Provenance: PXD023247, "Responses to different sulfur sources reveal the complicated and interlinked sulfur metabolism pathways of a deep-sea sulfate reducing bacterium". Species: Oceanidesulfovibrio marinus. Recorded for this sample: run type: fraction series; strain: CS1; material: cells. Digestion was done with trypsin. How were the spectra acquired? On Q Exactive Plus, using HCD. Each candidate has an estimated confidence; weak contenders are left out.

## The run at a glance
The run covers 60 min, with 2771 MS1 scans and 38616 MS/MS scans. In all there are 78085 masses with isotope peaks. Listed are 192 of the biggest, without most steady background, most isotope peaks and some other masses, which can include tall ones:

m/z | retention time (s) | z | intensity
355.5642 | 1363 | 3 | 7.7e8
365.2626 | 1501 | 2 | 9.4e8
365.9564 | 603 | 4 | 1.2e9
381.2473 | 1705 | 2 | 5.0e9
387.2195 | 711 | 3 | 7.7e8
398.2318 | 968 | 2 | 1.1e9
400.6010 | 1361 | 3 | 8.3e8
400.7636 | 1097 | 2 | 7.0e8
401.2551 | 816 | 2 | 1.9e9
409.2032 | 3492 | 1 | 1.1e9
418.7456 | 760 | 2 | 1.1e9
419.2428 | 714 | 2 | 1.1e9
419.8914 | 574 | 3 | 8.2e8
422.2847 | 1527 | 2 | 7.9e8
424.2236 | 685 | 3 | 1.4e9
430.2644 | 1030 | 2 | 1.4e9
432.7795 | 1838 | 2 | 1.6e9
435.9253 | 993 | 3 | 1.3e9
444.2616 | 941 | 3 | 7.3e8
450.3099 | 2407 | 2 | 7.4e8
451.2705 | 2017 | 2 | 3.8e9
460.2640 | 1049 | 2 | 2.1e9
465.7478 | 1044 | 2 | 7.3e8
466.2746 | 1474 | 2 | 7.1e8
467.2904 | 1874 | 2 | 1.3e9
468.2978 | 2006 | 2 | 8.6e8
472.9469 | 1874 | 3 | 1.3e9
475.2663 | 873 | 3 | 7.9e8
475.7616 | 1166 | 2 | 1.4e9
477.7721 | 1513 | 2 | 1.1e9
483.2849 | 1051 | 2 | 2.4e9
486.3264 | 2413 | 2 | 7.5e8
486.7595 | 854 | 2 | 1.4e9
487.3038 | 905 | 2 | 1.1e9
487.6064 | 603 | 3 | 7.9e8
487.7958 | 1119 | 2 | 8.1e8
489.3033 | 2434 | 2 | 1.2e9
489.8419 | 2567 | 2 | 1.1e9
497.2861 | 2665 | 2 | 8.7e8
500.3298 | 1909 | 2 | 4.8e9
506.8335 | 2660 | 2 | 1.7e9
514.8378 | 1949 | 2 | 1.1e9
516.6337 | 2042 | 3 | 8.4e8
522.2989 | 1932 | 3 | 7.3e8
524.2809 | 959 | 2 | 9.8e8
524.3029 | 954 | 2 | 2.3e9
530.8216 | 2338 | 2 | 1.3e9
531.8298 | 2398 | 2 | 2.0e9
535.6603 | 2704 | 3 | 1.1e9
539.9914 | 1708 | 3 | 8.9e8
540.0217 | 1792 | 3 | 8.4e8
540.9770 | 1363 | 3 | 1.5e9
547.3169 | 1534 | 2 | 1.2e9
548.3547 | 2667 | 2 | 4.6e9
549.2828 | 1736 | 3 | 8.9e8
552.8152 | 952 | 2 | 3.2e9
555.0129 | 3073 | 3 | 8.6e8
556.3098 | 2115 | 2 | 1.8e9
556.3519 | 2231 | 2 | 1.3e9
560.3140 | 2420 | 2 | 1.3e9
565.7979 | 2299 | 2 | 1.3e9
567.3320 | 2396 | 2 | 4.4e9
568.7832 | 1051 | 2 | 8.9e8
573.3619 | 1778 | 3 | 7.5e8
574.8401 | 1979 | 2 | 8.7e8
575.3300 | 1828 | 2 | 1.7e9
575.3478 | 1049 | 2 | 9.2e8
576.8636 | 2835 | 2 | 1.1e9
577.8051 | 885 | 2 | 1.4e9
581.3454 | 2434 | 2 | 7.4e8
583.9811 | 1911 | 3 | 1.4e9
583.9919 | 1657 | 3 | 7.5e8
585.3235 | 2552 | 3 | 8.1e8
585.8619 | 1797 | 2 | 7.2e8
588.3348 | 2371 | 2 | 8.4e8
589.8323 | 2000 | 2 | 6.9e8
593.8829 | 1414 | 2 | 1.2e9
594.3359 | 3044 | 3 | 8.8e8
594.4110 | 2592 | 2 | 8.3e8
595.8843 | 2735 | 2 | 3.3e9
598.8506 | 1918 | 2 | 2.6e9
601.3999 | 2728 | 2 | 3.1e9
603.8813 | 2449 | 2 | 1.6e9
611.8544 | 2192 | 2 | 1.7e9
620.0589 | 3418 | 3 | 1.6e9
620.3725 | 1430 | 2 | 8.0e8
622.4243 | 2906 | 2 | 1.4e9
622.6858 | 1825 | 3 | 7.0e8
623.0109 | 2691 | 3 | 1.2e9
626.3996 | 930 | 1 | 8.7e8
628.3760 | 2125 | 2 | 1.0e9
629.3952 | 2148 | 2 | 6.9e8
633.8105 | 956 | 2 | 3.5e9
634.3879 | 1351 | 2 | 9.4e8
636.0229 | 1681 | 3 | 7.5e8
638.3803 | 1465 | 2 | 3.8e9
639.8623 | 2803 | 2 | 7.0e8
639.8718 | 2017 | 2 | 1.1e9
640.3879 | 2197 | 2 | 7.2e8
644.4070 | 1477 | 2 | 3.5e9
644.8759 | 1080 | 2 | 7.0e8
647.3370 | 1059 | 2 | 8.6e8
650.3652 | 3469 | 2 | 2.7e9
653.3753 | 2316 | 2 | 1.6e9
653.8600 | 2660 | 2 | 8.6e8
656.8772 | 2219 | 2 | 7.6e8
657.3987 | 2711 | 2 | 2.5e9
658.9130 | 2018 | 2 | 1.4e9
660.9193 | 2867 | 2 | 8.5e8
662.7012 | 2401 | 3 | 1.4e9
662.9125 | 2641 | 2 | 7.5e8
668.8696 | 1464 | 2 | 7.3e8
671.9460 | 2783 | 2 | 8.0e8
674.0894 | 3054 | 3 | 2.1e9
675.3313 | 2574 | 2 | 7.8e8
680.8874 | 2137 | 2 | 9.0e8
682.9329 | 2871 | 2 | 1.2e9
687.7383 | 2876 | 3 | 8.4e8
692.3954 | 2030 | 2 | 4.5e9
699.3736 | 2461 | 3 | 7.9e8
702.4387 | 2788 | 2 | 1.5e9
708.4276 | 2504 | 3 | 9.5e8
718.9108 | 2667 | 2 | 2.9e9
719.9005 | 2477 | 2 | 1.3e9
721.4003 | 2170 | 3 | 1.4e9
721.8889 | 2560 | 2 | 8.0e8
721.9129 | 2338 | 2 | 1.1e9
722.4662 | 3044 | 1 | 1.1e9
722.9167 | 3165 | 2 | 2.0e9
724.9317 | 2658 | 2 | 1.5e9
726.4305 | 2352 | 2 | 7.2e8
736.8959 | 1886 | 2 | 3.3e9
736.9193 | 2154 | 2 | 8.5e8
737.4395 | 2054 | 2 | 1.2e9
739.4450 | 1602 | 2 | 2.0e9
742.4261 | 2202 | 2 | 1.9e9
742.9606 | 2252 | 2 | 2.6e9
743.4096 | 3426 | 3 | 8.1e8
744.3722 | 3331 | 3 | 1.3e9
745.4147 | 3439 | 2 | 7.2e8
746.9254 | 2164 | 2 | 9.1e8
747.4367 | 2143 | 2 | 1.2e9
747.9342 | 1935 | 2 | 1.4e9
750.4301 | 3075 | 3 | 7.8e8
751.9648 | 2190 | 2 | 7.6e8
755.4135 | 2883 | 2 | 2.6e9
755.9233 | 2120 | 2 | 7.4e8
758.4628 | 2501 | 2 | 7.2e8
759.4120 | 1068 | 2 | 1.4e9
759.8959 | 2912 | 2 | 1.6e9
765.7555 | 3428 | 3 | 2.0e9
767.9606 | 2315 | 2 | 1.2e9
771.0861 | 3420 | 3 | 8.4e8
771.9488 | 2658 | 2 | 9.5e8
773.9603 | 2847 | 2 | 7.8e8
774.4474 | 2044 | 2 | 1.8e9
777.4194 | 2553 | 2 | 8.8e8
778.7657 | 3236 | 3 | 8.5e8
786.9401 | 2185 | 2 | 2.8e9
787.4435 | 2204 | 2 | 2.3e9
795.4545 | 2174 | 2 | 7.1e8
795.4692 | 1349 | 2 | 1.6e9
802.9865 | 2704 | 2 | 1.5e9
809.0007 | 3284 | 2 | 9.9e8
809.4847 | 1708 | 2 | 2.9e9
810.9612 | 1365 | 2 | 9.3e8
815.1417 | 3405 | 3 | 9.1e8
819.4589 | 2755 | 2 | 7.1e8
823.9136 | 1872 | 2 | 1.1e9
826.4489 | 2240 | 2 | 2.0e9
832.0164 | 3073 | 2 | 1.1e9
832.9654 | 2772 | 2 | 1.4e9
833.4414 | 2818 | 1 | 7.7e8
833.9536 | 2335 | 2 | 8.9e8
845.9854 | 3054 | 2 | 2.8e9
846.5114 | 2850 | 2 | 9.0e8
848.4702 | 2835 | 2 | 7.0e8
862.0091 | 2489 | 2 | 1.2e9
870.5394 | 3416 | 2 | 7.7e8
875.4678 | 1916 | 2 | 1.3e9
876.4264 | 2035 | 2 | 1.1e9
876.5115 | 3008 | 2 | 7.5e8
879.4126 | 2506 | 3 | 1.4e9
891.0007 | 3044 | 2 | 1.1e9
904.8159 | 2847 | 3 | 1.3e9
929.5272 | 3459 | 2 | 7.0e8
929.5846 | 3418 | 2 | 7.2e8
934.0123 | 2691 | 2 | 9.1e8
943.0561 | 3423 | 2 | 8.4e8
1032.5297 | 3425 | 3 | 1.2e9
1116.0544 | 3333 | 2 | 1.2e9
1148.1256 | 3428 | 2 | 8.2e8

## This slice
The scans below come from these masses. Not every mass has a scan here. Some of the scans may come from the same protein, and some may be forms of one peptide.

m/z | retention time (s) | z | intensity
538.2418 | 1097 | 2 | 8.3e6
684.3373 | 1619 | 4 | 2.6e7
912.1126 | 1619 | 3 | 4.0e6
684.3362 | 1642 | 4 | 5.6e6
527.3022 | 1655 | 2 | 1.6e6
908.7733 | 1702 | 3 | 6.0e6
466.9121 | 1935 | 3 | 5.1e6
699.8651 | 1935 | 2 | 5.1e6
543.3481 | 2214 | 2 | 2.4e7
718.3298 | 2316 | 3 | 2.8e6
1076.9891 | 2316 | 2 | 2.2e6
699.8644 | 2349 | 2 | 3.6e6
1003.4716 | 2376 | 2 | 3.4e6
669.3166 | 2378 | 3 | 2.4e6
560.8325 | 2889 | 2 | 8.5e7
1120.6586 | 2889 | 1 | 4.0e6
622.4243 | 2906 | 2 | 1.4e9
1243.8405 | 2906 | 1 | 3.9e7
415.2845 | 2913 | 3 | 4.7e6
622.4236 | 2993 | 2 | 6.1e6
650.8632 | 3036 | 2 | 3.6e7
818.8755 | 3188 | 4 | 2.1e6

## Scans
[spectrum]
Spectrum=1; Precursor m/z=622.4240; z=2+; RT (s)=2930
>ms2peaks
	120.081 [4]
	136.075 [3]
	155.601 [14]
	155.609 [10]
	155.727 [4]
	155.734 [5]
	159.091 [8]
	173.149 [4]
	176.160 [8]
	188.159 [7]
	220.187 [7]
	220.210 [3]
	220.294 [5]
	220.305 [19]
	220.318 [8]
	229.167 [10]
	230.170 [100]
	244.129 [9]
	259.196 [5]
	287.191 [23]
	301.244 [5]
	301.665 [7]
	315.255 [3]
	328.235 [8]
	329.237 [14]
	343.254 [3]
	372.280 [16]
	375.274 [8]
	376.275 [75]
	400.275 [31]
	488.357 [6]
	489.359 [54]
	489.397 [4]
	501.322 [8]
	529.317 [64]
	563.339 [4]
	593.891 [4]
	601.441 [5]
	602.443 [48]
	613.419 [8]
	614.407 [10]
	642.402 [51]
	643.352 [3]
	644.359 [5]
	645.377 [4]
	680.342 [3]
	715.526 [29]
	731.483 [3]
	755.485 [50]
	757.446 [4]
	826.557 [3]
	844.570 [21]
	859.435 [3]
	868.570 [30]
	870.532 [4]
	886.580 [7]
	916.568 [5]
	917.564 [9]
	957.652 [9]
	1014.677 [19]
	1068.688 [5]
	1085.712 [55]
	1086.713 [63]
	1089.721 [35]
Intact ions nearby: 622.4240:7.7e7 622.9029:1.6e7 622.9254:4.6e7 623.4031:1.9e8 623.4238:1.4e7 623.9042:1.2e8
Labelled peaks: 230.170 = intact tag, 259.196 = a1+, 287.191 = b1+, 372.280 = a2+, 376.275 = y1+, 400.275 = b2+, 489.359 = y2+, 501.322 = a3+, 529.317 = b3+, 602.443 = y3+, 613.419 = precursor-H2O++, 614.407 = a4+, 642.402 = b4+, 715.526 = y4+, 755.485 = b5+, 826.557 = y5-H2O+, 844.570 = y5+, 868.570 = b6+, 957.652 = y6+
Suggested sequence: [TMT6plex]-GLEIILK[TMT6plex]
Probability: 99%
Other possibilities: nothing close
Source protein: Periplasmic [NiFe] hydrogenase large subunit (DQK91_07035, A0A6P1ZIP9)

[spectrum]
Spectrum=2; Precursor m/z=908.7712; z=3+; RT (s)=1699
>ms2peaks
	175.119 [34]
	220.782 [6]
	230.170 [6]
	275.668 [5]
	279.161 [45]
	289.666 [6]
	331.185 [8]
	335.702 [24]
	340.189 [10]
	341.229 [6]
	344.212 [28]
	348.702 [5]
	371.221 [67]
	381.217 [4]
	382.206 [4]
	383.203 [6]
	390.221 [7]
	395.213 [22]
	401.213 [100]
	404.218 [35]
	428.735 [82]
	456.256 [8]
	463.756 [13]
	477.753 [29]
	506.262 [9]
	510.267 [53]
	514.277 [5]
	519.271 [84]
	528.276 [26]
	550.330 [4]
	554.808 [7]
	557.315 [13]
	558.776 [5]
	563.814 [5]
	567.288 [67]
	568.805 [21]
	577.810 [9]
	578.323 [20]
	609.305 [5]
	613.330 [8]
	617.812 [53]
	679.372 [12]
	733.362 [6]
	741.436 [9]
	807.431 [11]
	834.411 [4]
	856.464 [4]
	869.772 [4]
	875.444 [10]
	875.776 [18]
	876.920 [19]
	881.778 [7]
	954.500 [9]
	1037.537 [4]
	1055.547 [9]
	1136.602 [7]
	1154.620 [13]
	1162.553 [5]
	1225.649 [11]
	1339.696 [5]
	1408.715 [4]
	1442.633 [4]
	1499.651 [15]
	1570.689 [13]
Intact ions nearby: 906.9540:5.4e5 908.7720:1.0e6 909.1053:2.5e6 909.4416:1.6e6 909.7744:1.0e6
Labelled peaks: 175.119 = y1+, 230.170 = intact tag, 279.161 = y4++, 289.666 = b3++, 331.185 = b4-H2O++, 335.702 = y5++, 340.189 = b4++, 341.229 = int. ALR, 344.212 = b1+, 371.221 = y6++, 383.203 = y3-H2O+, 395.213 = b5-H2O++, 401.213 = y3+, 404.218 = b5++, 428.735 = y7++, 456.256 = int. DALR, 477.753 = b6++, 510.267 = y8++, 519.271 = b7-H2O++, 528.276 = b7++, 550.330 = a3+, 557.315 = y4+, 558.776 = y9-NH3++, 567.288 = y9++, 568.805 = b8-H2O++, 577.810 = b8++, 578.323 = b3+, 613.330 = b9++, 617.812 = y10++, 679.372 = b4+, 741.436 = y6+, 807.431 = b5+, 856.464 = y7+, 954.500 = b6+, 1037.537 = b7-H2O+, 1055.547 = b7+, 1136.602 = b8-H2O+, 1154.620 = b8+, 1162.553 = b19++, 1225.649 = b9+, 1339.696 = b11+, 1442.633 = y12+, 1499.651 = y13+, 1570.689 = y14+
Suggested sequence: [TMT6plex]-NPHTQFTVAGGC[Trioxidation]TNYDALRPER
Probability: 85%
Other possibilities: something else (prob. 15%)
Source protein: Periplasmic [NiFe] hydrogenase large subunit (DQK91_07035, A0A6P1ZIP9)

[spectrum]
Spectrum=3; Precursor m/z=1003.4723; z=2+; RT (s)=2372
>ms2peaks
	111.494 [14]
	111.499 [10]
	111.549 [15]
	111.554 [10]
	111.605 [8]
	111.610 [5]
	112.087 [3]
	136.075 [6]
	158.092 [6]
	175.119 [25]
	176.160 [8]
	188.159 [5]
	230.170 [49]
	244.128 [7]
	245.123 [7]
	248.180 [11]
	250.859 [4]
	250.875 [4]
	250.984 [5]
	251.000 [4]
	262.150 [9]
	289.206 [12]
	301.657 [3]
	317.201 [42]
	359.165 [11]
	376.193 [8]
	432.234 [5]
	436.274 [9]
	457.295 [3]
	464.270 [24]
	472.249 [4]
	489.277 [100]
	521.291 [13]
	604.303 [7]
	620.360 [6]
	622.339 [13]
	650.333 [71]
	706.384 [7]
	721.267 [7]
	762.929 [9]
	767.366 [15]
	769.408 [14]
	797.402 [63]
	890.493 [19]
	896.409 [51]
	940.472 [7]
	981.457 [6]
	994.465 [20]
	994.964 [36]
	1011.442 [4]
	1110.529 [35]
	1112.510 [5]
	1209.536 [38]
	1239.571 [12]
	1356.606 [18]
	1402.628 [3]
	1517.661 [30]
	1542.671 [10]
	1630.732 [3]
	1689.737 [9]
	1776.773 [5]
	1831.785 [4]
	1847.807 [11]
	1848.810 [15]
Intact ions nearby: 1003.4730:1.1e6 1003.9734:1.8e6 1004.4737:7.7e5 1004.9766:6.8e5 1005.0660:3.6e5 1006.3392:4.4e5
Labelled peaks: 112.087 = imm(R-NH3), 136.075 = imm(Y), 158.092 = y1-NH3+, 175.119 = y1+, 230.170 = intact tag, 245.123 = y2-NH3+, 262.150 = y2+, 289.206 = a1+, 317.201 = b1+, 359.165 = y3-NH3+, 376.193 = y3+, 436.274 = a2+, 464.270 = b2+, 472.249 = y4-NH3+, 489.277 = y4+, 521.291 = b3+, 604.303 = y5+, 622.339 = a4+, 650.333 = b4+, 721.267 = int. PTDEYD, 767.366 = y6+, 769.408 = a5+, 797.402 = b5+, 896.409 = y7+, 994.465 = precursor-H2O++, 994.964 = precursor-NH3++, 1011.442 = y8+, 1110.529 = b8+, 1209.536 = y10+, 1239.571 = b9+, 1356.606 = y11+, 1402.628 = b10+, 1517.661 = b11+, 1542.671 = y13+, 1630.732 = b12+, 1689.737 = y14+
Suggested sequence: [TMT6plex]-SFGEFPTDEYDLNSR
Probability: 99%
Other possibilities: nothing close
Source protein: Periplasmic [NiFe] hydrogenase large subunit (DQK91_07035, A0A6P1ZIP9)

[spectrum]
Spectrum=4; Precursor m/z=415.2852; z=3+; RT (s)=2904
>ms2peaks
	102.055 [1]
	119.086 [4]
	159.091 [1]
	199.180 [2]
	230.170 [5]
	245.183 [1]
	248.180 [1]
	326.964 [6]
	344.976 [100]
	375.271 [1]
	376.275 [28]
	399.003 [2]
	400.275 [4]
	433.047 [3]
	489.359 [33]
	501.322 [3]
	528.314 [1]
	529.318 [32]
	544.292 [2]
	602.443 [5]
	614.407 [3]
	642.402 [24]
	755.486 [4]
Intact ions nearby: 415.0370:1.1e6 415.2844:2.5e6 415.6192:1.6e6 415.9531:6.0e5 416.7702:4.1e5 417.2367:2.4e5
The same neutral mass as scan 1, in a different charge state and at about the same time. Recurring here: that scan's b2+, b3+, b4+, b5+, y1+, y2+ and y3+.
Labelled peaks: 102.055 = imm(E), 230.170 = intact tag, 245.183 = y2++, 376.275 = y1+, 400.275 = b2+, 489.359 = y2+, 501.322 = a3+, 529.318 = b3+, 602.443 = y3+, 614.407 = a4+, 642.402 = b4+, 755.486 = b5+
Suggested sequence: [TMT6plex]-GLEIILK[TMT6plex]
Probability: 98%
Other possibilities: nothing close
Source protein: Periplasmic [NiFe] hydrogenase large subunit (DQK91_07035, A0A6P1ZIP9)

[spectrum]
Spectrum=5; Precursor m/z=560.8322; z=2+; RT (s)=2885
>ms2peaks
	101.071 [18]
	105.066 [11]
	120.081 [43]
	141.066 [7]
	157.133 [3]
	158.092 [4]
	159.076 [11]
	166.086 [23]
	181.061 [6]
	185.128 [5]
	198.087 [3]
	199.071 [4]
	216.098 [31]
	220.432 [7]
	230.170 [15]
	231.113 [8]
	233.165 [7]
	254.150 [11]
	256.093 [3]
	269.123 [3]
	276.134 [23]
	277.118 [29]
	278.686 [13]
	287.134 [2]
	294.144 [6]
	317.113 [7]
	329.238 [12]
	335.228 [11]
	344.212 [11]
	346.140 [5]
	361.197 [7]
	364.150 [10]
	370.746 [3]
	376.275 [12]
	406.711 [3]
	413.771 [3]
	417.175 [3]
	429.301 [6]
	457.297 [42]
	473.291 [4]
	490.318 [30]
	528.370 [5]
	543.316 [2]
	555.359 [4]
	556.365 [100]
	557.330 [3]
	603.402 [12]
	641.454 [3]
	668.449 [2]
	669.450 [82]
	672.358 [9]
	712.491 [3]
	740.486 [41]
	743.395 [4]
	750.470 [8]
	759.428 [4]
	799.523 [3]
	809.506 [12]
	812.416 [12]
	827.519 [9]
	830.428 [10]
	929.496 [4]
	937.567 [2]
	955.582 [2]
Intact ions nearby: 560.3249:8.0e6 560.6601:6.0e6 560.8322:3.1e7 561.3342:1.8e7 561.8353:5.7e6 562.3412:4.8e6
Labelled peaks: 101.071 = imm(Q), 120.081 = imm(F), 141.066 = int. AS-H2O, 157.133 = int. LA-CO, 159.076 = int. AS, 166.086 = y1+, 185.128 = int. LA, 198.087 = int. SQ-H2O, 216.098 = int. SQ, 230.170 = intact tag, 269.123 = int. ASQ-H2O, 276.134 = y2-H2O+, 277.118 = y2-NH3+, 287.134 = int. ASQ, 294.144 = y2+, 344.212 = b1+, 364.150 = y3-NH3+, 429.301 = a2+, 457.297 = b2+, 528.370 = a3+, 556.365 = b3+, 641.454 = a4+, 669.450 = b4+, 712.491 = a5+, 740.486 = b5+, 799.523 = a6+, 809.506 = b6-H2O+, 827.519 = b6+, 937.567 = b7-H2O+, 955.582 = b7+
Suggested sequence: [TMT6plex]-NLVLASQF
Probability: 99%
Other possibilities: nothing close
Source protein: Periplasmic [NiFe] hydrogenase large subunit (DQK91_07035, A0A6P1ZIP9)

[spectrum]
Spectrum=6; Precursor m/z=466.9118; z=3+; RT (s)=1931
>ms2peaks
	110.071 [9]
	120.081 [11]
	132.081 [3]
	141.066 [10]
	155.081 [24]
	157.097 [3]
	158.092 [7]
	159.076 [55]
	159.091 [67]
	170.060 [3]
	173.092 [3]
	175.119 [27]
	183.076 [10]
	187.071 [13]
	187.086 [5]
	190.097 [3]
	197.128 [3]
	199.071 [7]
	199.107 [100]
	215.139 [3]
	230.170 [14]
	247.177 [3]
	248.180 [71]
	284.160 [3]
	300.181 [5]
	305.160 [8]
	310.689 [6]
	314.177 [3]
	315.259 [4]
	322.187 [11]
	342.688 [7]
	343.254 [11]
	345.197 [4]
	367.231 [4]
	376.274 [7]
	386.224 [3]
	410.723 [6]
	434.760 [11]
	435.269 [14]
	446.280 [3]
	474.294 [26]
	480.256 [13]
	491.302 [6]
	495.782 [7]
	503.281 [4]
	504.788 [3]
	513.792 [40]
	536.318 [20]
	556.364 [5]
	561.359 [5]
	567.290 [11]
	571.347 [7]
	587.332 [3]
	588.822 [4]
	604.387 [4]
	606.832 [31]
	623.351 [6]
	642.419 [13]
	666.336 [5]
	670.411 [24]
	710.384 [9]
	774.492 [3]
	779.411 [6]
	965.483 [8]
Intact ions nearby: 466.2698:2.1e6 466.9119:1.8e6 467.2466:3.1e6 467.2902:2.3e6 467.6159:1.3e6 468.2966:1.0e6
Labelled peaks: 120.081 = imm(F), 158.092 = y1-NH3+, 159.091 = imm(W), 175.119 = y1+, 230.170 = intact tag, 305.160 = y2-NH3+, 322.187 = y2+, 345.197 = b1+, 435.269 = y3+, 536.318 = y4+, 623.351 = y5+, 710.384 = y6+, 779.411 = y7-H2O+, 965.483 = y8-H2O+
Suggested sequence: [TMT6plex]-DAWSSSTLFR
Probability: 99%
Other possibilities: nothing close
Source protein: Periplasmic [NiFe] hydrogenase large subunit (DQK91_07035, A0A6P1ZIP9)

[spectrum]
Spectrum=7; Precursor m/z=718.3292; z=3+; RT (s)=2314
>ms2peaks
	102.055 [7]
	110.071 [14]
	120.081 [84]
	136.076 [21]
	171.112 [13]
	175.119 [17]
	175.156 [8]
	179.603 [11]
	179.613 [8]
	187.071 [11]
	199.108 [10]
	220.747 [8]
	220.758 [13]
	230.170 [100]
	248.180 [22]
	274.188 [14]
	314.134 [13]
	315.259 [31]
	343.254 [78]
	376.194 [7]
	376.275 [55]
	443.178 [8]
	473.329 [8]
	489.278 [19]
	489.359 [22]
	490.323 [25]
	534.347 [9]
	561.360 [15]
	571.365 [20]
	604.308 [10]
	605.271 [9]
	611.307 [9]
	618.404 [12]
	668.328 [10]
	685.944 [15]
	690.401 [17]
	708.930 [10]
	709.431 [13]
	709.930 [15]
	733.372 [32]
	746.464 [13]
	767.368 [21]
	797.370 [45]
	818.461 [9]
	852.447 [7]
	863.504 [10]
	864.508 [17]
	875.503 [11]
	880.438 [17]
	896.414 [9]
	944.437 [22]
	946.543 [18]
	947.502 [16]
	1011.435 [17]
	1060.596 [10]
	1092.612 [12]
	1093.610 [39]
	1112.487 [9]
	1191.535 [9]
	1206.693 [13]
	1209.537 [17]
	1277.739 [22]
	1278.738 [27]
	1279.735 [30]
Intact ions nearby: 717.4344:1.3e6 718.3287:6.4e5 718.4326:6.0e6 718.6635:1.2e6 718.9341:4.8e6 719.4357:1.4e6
Against scan 3, this peptide measures about 147.04 Da heavier. The peaks in common include scan 3's y1+, y3+, y4+, y5+, y6+, y7+, y8+ and y10+. Moved by the same mass: that scan's b2+ to 611.307 (b3+ here), b3+ to 668.328 (b4+ here), b4+ to 797.370 (b5+ here), b5+ to 944.437 (b6+ here).
Labelled peaks: 102.055 = imm(E), 120.081 = imm(F), 136.076 = imm(Y), 175.119 = y1+, 230.170 = intact tag, 314.134 = int. PTD, 376.194 = y3+, 443.178 = int. PTDE, 489.278 = y4+, 604.308 = y5+, 605.271 = y10++, 611.307 = b3+, 668.328 = b4+, 733.372 = b5-CH4SO+, 767.368 = y6+, 797.370 = b5+, 880.438 = b6-CH4SO+, 896.414 = y7+, 944.437 = b6+, 1011.435 = y8+, 1112.487 = y9+, 1191.535 = y10-H2O+, 1209.537 = y10+
Suggested sequence: [TMT6plex]-M[Oxidation]SFGEFPTDEYDLNSR
Probability: 99%
Other possibilities: nothing close
Source protein: Periplasmic [NiFe] hydrogenase large subunit (DQK91_07035, A0A6P1ZIP9)

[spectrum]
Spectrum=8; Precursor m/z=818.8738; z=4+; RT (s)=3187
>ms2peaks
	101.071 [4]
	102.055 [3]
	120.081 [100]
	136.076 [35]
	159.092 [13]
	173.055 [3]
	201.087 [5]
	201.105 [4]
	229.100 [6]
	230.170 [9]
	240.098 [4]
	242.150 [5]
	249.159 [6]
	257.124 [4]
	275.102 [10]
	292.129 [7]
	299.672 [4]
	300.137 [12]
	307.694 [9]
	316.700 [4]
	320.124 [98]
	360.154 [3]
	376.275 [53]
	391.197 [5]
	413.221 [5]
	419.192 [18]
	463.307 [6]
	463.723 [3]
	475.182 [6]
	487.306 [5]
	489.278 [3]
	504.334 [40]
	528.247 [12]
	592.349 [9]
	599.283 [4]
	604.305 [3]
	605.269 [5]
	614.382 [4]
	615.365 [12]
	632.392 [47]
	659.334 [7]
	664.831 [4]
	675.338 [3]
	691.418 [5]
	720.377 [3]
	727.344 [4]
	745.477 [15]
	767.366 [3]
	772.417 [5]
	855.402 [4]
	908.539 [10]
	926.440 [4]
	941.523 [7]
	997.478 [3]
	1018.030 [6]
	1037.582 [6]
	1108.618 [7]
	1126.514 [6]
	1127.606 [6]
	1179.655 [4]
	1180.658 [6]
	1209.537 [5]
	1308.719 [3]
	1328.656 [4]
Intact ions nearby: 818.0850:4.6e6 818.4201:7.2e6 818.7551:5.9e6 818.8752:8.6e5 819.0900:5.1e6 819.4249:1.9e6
Relative to scan 7, the neutral mass is about 1119.50 Da heavier. Shared peaks include scan 7's y4+, y5+, y6+, y10+ and y10++.
Labelled peaks: 102.055 = imm(E), 120.081 = imm(F), 136.076 = imm(Y), 159.092 = imm(W), 230.170 = intact tag, 242.150 = int. AGI, 292.129 = int. SFG, 489.278 = y4+, 604.305 = y5+, 605.269 = y10++, 659.334 = b4+, 767.366 = y6+, 772.417 = b5+, 1209.537 = y10+
Suggested sequence: [TMT6plex]-DWAGIGGTTNFM[Oxidation]SFGEFPTDEYDLNSR
Probability: 60%
Other possibilities: something else (prob. 40%)
Source protein: Periplasmic [NiFe] hydrogenase large subunit (DQK91_07035, A0A6P1ZIP9), if the peptide is right

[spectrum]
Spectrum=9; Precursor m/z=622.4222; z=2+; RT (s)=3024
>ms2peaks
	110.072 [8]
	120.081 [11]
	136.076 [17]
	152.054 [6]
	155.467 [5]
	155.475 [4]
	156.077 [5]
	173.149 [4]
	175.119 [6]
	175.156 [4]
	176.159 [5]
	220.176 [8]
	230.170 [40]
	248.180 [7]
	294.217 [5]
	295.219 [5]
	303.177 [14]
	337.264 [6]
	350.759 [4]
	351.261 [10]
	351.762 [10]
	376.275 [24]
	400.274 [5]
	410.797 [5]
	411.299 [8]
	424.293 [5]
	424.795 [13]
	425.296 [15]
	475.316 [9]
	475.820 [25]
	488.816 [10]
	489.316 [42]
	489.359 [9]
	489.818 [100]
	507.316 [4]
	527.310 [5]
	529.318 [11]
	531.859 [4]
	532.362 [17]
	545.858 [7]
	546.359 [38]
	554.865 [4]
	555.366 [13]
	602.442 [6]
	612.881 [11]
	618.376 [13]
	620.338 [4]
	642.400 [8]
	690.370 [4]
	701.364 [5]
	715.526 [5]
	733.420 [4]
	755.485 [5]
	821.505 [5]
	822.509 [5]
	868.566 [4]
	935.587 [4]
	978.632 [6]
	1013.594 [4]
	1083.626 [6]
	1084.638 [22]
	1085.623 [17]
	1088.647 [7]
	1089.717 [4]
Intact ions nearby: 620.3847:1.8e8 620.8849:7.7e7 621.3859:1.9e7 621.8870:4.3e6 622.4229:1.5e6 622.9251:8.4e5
The same precursor as scan 1, but 2 min later. The peaks in common include that scan's b3+, b4+, b5+, b6+, y1+, y2+, y3+ and y4+.
Labelled peaks: 230.170 = intact tag, 376.275 = y1+, 400.274 = b2+, 489.359 = y2+, 529.318 = b3+, 602.442 = y3+, 642.400 = b4+, 715.526 = y4+, 755.485 = b5+, 868.566 = b6+
Suggested sequence: [TMT6plex]-GLEIILK[TMT6plex]
Probability: 90%
Other possibilities: nothing close
Source protein: Periplasmic [NiFe] hydrogenase large subunit (DQK91_07035, A0A6P1ZIP9)

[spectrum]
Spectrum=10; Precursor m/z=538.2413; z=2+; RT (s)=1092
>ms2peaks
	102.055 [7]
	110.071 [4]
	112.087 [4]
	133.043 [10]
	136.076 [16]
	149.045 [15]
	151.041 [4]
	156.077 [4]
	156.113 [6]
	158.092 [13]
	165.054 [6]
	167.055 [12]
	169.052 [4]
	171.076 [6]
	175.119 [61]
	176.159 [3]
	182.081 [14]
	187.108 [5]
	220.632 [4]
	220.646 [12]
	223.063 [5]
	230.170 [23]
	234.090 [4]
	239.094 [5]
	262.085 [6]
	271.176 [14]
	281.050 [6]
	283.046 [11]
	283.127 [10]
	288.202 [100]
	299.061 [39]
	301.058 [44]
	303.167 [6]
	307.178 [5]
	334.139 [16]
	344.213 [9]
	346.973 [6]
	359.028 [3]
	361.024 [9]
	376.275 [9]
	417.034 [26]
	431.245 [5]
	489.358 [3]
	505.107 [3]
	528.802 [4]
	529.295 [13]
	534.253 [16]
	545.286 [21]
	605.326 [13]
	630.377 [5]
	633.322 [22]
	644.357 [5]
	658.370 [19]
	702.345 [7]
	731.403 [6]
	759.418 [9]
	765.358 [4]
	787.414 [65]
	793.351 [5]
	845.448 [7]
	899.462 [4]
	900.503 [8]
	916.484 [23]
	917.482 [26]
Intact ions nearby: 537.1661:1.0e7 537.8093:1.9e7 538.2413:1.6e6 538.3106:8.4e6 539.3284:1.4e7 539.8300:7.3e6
Labelled peaks: 133.043 = imm(C(cam)), 136.076 = imm(Y), 182.081 = y1+, 230.170 = intact tag, 283.127 = y2+, 534.253 = b3+, 605.326 = a4+, 633.322 = b4+, 765.358 = a5+, 793.351 = b5+
Suggested sequence: [TMT6plex]-SC[Carbamidomethyl]GVC[Carbamidomethyl]TY
Probability: 50%
Other possibilities: something else (prob. 50%)
Source protein: Periplasmic [NiFe] hydrogenase large subunit (DQK91_07035, A0A6P1ZIP9), if the peptide is right

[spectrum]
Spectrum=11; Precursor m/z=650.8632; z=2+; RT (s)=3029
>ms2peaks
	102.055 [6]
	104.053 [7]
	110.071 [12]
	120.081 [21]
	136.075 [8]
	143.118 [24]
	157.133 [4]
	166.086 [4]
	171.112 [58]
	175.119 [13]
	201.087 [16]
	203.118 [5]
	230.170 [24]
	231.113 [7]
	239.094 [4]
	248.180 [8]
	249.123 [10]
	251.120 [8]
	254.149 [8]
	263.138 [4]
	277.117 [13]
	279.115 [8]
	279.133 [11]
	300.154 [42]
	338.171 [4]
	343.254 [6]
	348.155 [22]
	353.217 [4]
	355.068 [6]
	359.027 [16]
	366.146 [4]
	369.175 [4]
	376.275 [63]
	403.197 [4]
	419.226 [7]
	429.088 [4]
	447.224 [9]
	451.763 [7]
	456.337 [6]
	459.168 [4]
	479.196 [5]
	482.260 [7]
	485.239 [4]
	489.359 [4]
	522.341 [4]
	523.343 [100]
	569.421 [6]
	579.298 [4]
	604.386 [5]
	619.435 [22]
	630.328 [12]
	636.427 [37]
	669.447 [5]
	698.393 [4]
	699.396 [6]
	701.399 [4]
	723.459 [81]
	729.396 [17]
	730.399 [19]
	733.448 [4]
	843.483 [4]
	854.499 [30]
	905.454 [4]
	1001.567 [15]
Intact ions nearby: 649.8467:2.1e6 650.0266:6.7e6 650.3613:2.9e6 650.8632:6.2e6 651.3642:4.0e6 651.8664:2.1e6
Labelled peaks: 102.055 = imm(E), 104.053 = imm(M), 120.081 = imm(F), 143.118 = a2+, 171.112 = b2+, 201.087 = int. AE, 230.170 = intact tag, 249.123 = int. EF-CO, 251.120 = int. FM-CO, 277.117 = int. EF, 279.115 = int. FM, 300.154 = b3+, 348.155 = int. AEF, 366.146 = int. FMS, 376.275 = y1+, 419.226 = a4+, 447.224 = b4+, 479.196 = int. AEFM, 523.343 = y2+, 636.427 = y3+, 723.459 = y4+, 854.499 = y5+, 1001.567 = y6+
Suggested sequence: VAEFMSLFK[TMT6plex]
Probability: 99%
Other possibilities: nothing close
Source protein: Periplasmic [NiFe] hydrogenase large subunit (DQK91_07035, A0A6P1ZIP9)

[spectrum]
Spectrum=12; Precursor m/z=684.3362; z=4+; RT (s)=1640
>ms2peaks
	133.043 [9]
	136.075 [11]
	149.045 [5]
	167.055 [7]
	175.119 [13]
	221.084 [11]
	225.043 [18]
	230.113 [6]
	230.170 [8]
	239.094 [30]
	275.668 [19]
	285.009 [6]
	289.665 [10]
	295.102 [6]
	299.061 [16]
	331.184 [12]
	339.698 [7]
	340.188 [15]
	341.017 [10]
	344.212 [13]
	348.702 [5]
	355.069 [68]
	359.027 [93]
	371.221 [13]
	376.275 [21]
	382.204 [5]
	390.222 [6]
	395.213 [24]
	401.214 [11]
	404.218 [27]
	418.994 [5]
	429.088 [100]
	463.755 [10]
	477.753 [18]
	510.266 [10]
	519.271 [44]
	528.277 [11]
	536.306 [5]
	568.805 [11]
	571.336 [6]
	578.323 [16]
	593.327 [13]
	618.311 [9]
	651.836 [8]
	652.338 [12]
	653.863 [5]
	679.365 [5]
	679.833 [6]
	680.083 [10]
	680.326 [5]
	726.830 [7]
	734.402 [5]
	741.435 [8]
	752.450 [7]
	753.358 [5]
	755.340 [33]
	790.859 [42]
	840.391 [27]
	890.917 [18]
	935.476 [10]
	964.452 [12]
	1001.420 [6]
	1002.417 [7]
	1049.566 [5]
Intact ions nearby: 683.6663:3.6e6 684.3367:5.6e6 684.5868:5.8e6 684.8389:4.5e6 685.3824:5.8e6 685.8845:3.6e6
Relative to scan 2, the neutral mass is about 10.02 Da heavier. The peaks in common include that scan's b5++, b6++, b7++, y1+, y3+, y6+, y6++ and y8++.
Labelled peaks: 133.043 = imm(C(cam)), 136.075 = imm(Y), 175.119 = y1+, 230.113 = int. TQ, 230.170 = intact tag, 289.665 = b3++, 331.184 = b4-H2O++, 340.188 = b4++, 344.212 = b1+, 371.221 = y6++, 395.213 = b5-H2O++, 401.214 = y3+, 404.218 = b5++, 477.753 = b6++, 510.266 = y8++, 519.271 = b7-H2O++, 528.277 = b7++, 568.805 = b8-H2O++, 578.323 = b3+, 679.365 = b4+, 679.833 = precursor-H2O++++, 680.083 = precursor-NH3++++, 726.830 = y12++, 741.435 = y6+, 755.340 = y13++, 790.859 = y14++, 840.391 = y15++, 890.917 = y16++, 964.452 = y17++
Suggested sequence: [TMT6plex]-NPHTQFTVAGGC[Carbamidomethyl]TN[Deamidated]YDALRPER
Probability: 95%
Other possibilities: nothing close
Source protein: Periplasmic [NiFe] hydrogenase large subunit (DQK91_07035, A0A6P1ZIP9)

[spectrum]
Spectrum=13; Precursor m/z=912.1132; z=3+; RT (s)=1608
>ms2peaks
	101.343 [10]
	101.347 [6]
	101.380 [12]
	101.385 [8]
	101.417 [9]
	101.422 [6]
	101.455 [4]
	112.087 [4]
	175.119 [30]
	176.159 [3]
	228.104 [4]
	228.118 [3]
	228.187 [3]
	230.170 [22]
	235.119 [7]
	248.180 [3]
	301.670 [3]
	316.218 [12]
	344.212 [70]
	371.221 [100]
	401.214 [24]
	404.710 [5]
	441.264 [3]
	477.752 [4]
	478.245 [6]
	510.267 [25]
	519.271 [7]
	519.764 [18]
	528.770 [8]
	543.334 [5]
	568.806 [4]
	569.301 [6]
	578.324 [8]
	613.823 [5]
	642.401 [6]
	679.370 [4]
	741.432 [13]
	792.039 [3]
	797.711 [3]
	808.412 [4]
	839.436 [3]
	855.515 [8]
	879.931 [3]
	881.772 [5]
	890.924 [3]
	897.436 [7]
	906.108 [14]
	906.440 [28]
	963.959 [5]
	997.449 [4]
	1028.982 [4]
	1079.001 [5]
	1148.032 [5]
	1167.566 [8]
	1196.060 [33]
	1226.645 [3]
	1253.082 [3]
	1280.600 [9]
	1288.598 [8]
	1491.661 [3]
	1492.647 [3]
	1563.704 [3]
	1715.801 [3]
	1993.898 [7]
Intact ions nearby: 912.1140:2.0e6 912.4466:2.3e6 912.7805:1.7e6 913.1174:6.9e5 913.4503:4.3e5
The same neutral mass as scan 12, at another charge. A modification may sit on another residue here, which would move the fragments between the two sites. Shared peaks include that scan's b1+, b3+, b4+, y1+, y3+, y6+, y6++ and y8++.
Labelled peaks: 112.087 = imm(R-NH3), 175.119 = y1+, 230.170 = intact tag, 235.119 = int. PH, 316.218 = a1+, 344.212 = b1+, 371.221 = y6++, 401.214 = y3+, 404.710 = b5++, 441.264 = b2+, 478.245 = b6++, 510.267 = y8++, 519.764 = b7-H2O++, 528.770 = b7++, 569.301 = b8-H2O++, 578.324 = b3+, 613.823 = b9++, 679.370 = b4+, 741.432 = y6+, 797.711 = y21+++, 808.412 = b5+, 839.436 = y7-NH3+, 906.108 = precursor-H2O+++, 906.440 = precursor-NH3+++, 963.959 = y17++, 997.449 = b16++, 1079.001 = y19++, 1167.566 = b19++, 1196.060 = y21++, 1226.645 = b9+, 1280.600 = b21++, 1491.661 = y13-NH3+, 1715.801 = b14+, 1993.898 = b16+
Suggested sequence: [TMT6plex]-NPHTQ[Deamidated]FTVAGGC[Carbamidomethyl]TNYDALRPER
Probability: 99%
Other possibilities: nothing close
Source protein: Periplasmic [NiFe] hydrogenase large subunit (DQK91_07035, A0A6P1ZIP9)

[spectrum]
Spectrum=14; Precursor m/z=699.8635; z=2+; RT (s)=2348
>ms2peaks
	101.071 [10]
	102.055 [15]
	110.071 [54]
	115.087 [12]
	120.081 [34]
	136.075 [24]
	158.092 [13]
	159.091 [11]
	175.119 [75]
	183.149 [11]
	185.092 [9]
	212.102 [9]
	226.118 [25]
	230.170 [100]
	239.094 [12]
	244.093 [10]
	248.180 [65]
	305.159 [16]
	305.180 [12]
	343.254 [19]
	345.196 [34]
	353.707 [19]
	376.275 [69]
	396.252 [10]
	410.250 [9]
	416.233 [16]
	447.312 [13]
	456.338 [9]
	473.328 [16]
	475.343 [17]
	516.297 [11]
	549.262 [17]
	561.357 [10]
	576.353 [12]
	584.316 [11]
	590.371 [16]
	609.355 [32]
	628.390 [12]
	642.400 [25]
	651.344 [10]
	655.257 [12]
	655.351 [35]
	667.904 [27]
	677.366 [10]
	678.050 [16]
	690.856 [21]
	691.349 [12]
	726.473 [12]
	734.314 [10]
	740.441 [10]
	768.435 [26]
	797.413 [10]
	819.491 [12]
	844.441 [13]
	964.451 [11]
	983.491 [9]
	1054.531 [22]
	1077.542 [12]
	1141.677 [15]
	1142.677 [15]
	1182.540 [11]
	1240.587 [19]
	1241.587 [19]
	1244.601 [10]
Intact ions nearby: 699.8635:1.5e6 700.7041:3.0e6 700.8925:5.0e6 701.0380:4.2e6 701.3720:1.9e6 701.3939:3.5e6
Labelled peaks: 120.081 = imm(F), 158.092 = y1-NH3+, 159.091 = imm(W), 175.119 = y1+, 230.170 = intact tag, 305.159 = y2-NH3+, 345.196 = b1+, 416.233 = b2+, 690.856 = precursor-H2O++, 691.349 = precursor-NH3++, 797.413 = y7+, 964.451 = b7+, 983.491 = y8+, 1054.531 = y9+, 1077.542 = b8+
Suggested sequence: [TMT6plex]-DAWSSSTLFR
Probability: 99%
Other possibilities: nothing close
Source protein: Periplasmic [NiFe] hydrogenase large subunit (DQK91_07035, A0A6P1ZIP9)

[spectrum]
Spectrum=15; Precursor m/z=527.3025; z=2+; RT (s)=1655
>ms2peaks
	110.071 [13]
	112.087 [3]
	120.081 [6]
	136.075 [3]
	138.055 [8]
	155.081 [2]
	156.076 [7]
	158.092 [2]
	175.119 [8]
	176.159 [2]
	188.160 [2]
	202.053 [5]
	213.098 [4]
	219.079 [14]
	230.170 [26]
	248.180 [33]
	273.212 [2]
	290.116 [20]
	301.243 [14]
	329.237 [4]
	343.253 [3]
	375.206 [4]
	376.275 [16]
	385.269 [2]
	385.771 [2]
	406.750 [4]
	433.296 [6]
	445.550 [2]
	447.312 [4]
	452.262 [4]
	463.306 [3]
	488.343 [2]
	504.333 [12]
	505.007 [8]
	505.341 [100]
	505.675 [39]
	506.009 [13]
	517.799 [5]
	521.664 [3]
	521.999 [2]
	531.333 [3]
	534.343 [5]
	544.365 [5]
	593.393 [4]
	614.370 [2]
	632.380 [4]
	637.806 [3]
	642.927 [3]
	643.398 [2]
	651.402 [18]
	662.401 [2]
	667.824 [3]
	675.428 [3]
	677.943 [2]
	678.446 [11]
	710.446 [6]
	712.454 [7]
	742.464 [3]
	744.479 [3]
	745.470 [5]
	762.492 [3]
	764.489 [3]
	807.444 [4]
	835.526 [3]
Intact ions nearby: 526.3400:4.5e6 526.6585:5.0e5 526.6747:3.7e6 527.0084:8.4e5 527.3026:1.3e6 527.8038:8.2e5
Labelled peaks: 120.081 = imm(F), 155.081 = b2-CH4SO+, 219.079 = b2+, 230.170 = intact tag, 290.116 = b3+, 376.275 = y1+, 447.312 = y2+, 504.333 = y3+, 651.402 = y4+, 764.489 = y5+, 835.526 = y6+
Suggested sequence: AM[Oxidation]AIFGAK[TMT6plex]
Probability: 99%
Other possibilities: nothing close
Source protein: Periplasmic [NiFe] hydrogenase large subunit (DQK91_07035, A0A6P1ZIP9)

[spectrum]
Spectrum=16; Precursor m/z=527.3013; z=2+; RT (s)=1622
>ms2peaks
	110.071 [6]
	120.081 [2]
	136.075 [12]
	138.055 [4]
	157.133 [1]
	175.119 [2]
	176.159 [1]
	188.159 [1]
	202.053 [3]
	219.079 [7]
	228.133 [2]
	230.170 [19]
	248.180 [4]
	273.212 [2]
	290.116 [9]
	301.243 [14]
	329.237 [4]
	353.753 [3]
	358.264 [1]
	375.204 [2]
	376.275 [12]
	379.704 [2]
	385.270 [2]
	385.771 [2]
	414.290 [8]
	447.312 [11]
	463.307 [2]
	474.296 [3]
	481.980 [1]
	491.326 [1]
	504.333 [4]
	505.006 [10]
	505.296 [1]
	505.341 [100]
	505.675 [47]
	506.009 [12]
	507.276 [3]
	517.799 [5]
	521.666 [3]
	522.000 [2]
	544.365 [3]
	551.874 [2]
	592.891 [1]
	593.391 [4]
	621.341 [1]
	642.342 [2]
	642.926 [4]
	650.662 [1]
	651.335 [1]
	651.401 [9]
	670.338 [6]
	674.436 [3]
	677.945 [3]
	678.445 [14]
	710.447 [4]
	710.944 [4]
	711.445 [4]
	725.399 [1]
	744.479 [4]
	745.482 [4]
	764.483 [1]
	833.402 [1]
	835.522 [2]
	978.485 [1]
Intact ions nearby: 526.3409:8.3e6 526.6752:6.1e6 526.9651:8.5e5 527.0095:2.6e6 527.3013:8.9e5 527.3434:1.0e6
The same precursor as scan 15. The peaks in common include scan 15's b2+, b3+, y1+, y2+, y3+, y4+, y5+ and y6+.
Labelled peaks: 120.081 = imm(F), 219.079 = b2+, 230.170 = intact tag, 290.116 = b3+, 358.264 = y1-H2O+, 376.275 = y1+, 447.312 = y2+, 504.333 = y3+, 651.401 = y4+, 764.483 = y5+, 835.522 = y6+
Suggested sequence: AM[Oxidation]AIFGAK[TMT6plex]
Probability: 90%
Other possibilities: nothing close
Source protein: Periplasmic [NiFe] hydrogenase large subunit (DQK91_07035, A0A6P1ZIP9)

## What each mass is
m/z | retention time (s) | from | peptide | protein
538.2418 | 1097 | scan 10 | [TMT6plex]-SC[Carbamidomethyl]GVC[Carbamidomethyl]TY (uncertain) | Periplasmic [NiFe] hydrogenase large subunit (A0A6P1ZIP9), if the peptide is right
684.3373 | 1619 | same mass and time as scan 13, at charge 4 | [TMT6plex]-NPHTQ[Deamidated]FTVAGGC[Carbamidomethyl]TNYDALRPER | Periplasmic [NiFe] hydrogenase large subunit (A0A6P1ZIP9)
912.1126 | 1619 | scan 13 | [TMT6plex]-NPHTQ[Deamidated]FTVAGGC[Carbamidomethyl]TNYDALRPER | Periplasmic [NiFe] hydrogenase large subunit (A0A6P1ZIP9)
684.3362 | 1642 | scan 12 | [TMT6plex]-NPHTQFTVAGGC[Carbamidomethyl]TN[Deamidated]YDALRPER | Periplasmic [NiFe] hydrogenase large subunit (A0A6P1ZIP9)
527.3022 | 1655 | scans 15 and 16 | AM[Oxidation]AIFGAK[TMT6plex] | Periplasmic [NiFe] hydrogenase large subunit (A0A6P1ZIP9)
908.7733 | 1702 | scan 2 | [TMT6plex]-NPHTQFTVAGGC[Trioxidation]TNYDALRPER | Periplasmic [NiFe] hydrogenase large subunit (A0A6P1ZIP9)
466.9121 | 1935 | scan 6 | [TMT6plex]-DAWSSSTLFR | Periplasmic [NiFe] hydrogenase large subunit (A0A6P1ZIP9)
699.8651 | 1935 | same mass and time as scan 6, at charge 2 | [TMT6plex]-DAWSSSTLFR | Periplasmic [NiFe] hydrogenase large subunit (A0A6P1ZIP9)
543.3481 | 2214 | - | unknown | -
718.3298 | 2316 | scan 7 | [TMT6plex]-M[Oxidation]SFGEFPTDEYDLNSR | Periplasmic [NiFe] hydrogenase large subunit (A0A6P1ZIP9)
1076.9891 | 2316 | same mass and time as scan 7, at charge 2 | [TMT6plex]-M[Oxidation]SFGEFPTDEYDLNSR | Periplasmic [NiFe] hydrogenase large subunit (A0A6P1ZIP9)
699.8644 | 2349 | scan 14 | [TMT6plex]-DAWSSSTLFR | Periplasmic [NiFe] hydrogenase large subunit (A0A6P1ZIP9)
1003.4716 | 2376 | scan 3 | [TMT6plex]-SFGEFPTDEYDLNSR | Periplasmic [NiFe] hydrogenase large subunit (A0A6P1ZIP9)
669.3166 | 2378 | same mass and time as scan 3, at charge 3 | [TMT6plex]-SFGEFPTDEYDLNSR | Periplasmic [NiFe] hydrogenase large subunit (A0A6P1ZIP9)
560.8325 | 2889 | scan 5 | [TMT6plex]-NLVLASQF | Periplasmic [NiFe] hydrogenase large subunit (A0A6P1ZIP9)
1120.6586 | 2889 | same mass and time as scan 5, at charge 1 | [TMT6plex]-NLVLASQF | Periplasmic [NiFe] hydrogenase large subunit (A0A6P1ZIP9)
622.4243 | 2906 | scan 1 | [TMT6plex]-GLEIILK[TMT6plex] | Periplasmic [NiFe] hydrogenase large subunit (A0A6P1ZIP9)
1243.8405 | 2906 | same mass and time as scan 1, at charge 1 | [TMT6plex]-GLEIILK[TMT6plex] | Periplasmic [NiFe] hydrogenase large subunit (A0A6P1ZIP9)
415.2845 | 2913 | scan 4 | [TMT6plex]-GLEIILK[TMT6plex] | Periplasmic [NiFe] hydrogenase large subunit (A0A6P1ZIP9)
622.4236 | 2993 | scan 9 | [TMT6plex]-GLEIILK[TMT6plex] | Periplasmic [NiFe] hydrogenase large subunit (A0A6P1ZIP9)
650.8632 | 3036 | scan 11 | VAEFMSLFK[TMT6plex] | Periplasmic [NiFe] hydrogenase large subunit (A0A6P1ZIP9)
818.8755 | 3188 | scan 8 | [TMT6plex]-DWAGIGGTTNFM[Oxidation]SFGEFPTDEYDLNSR (uncertain) | Periplasmic [NiFe] hydrogenase large subunit (A0A6P1ZIP9), if the peptide is right

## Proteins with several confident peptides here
- Scans 1, 2, 3, 4, 5, 6, 7, 9, 11, 12, 13, 14, 15 and 16: 8 peptides of Periplasmic [NiFe] hydrogenase large subunit (DQK91_07035, A0A6P1ZIP9). These scans cover residues 37-53, 100-107, 212-250 and 284-299 of its 554 residues. Scans 8 and 10 may belong here too.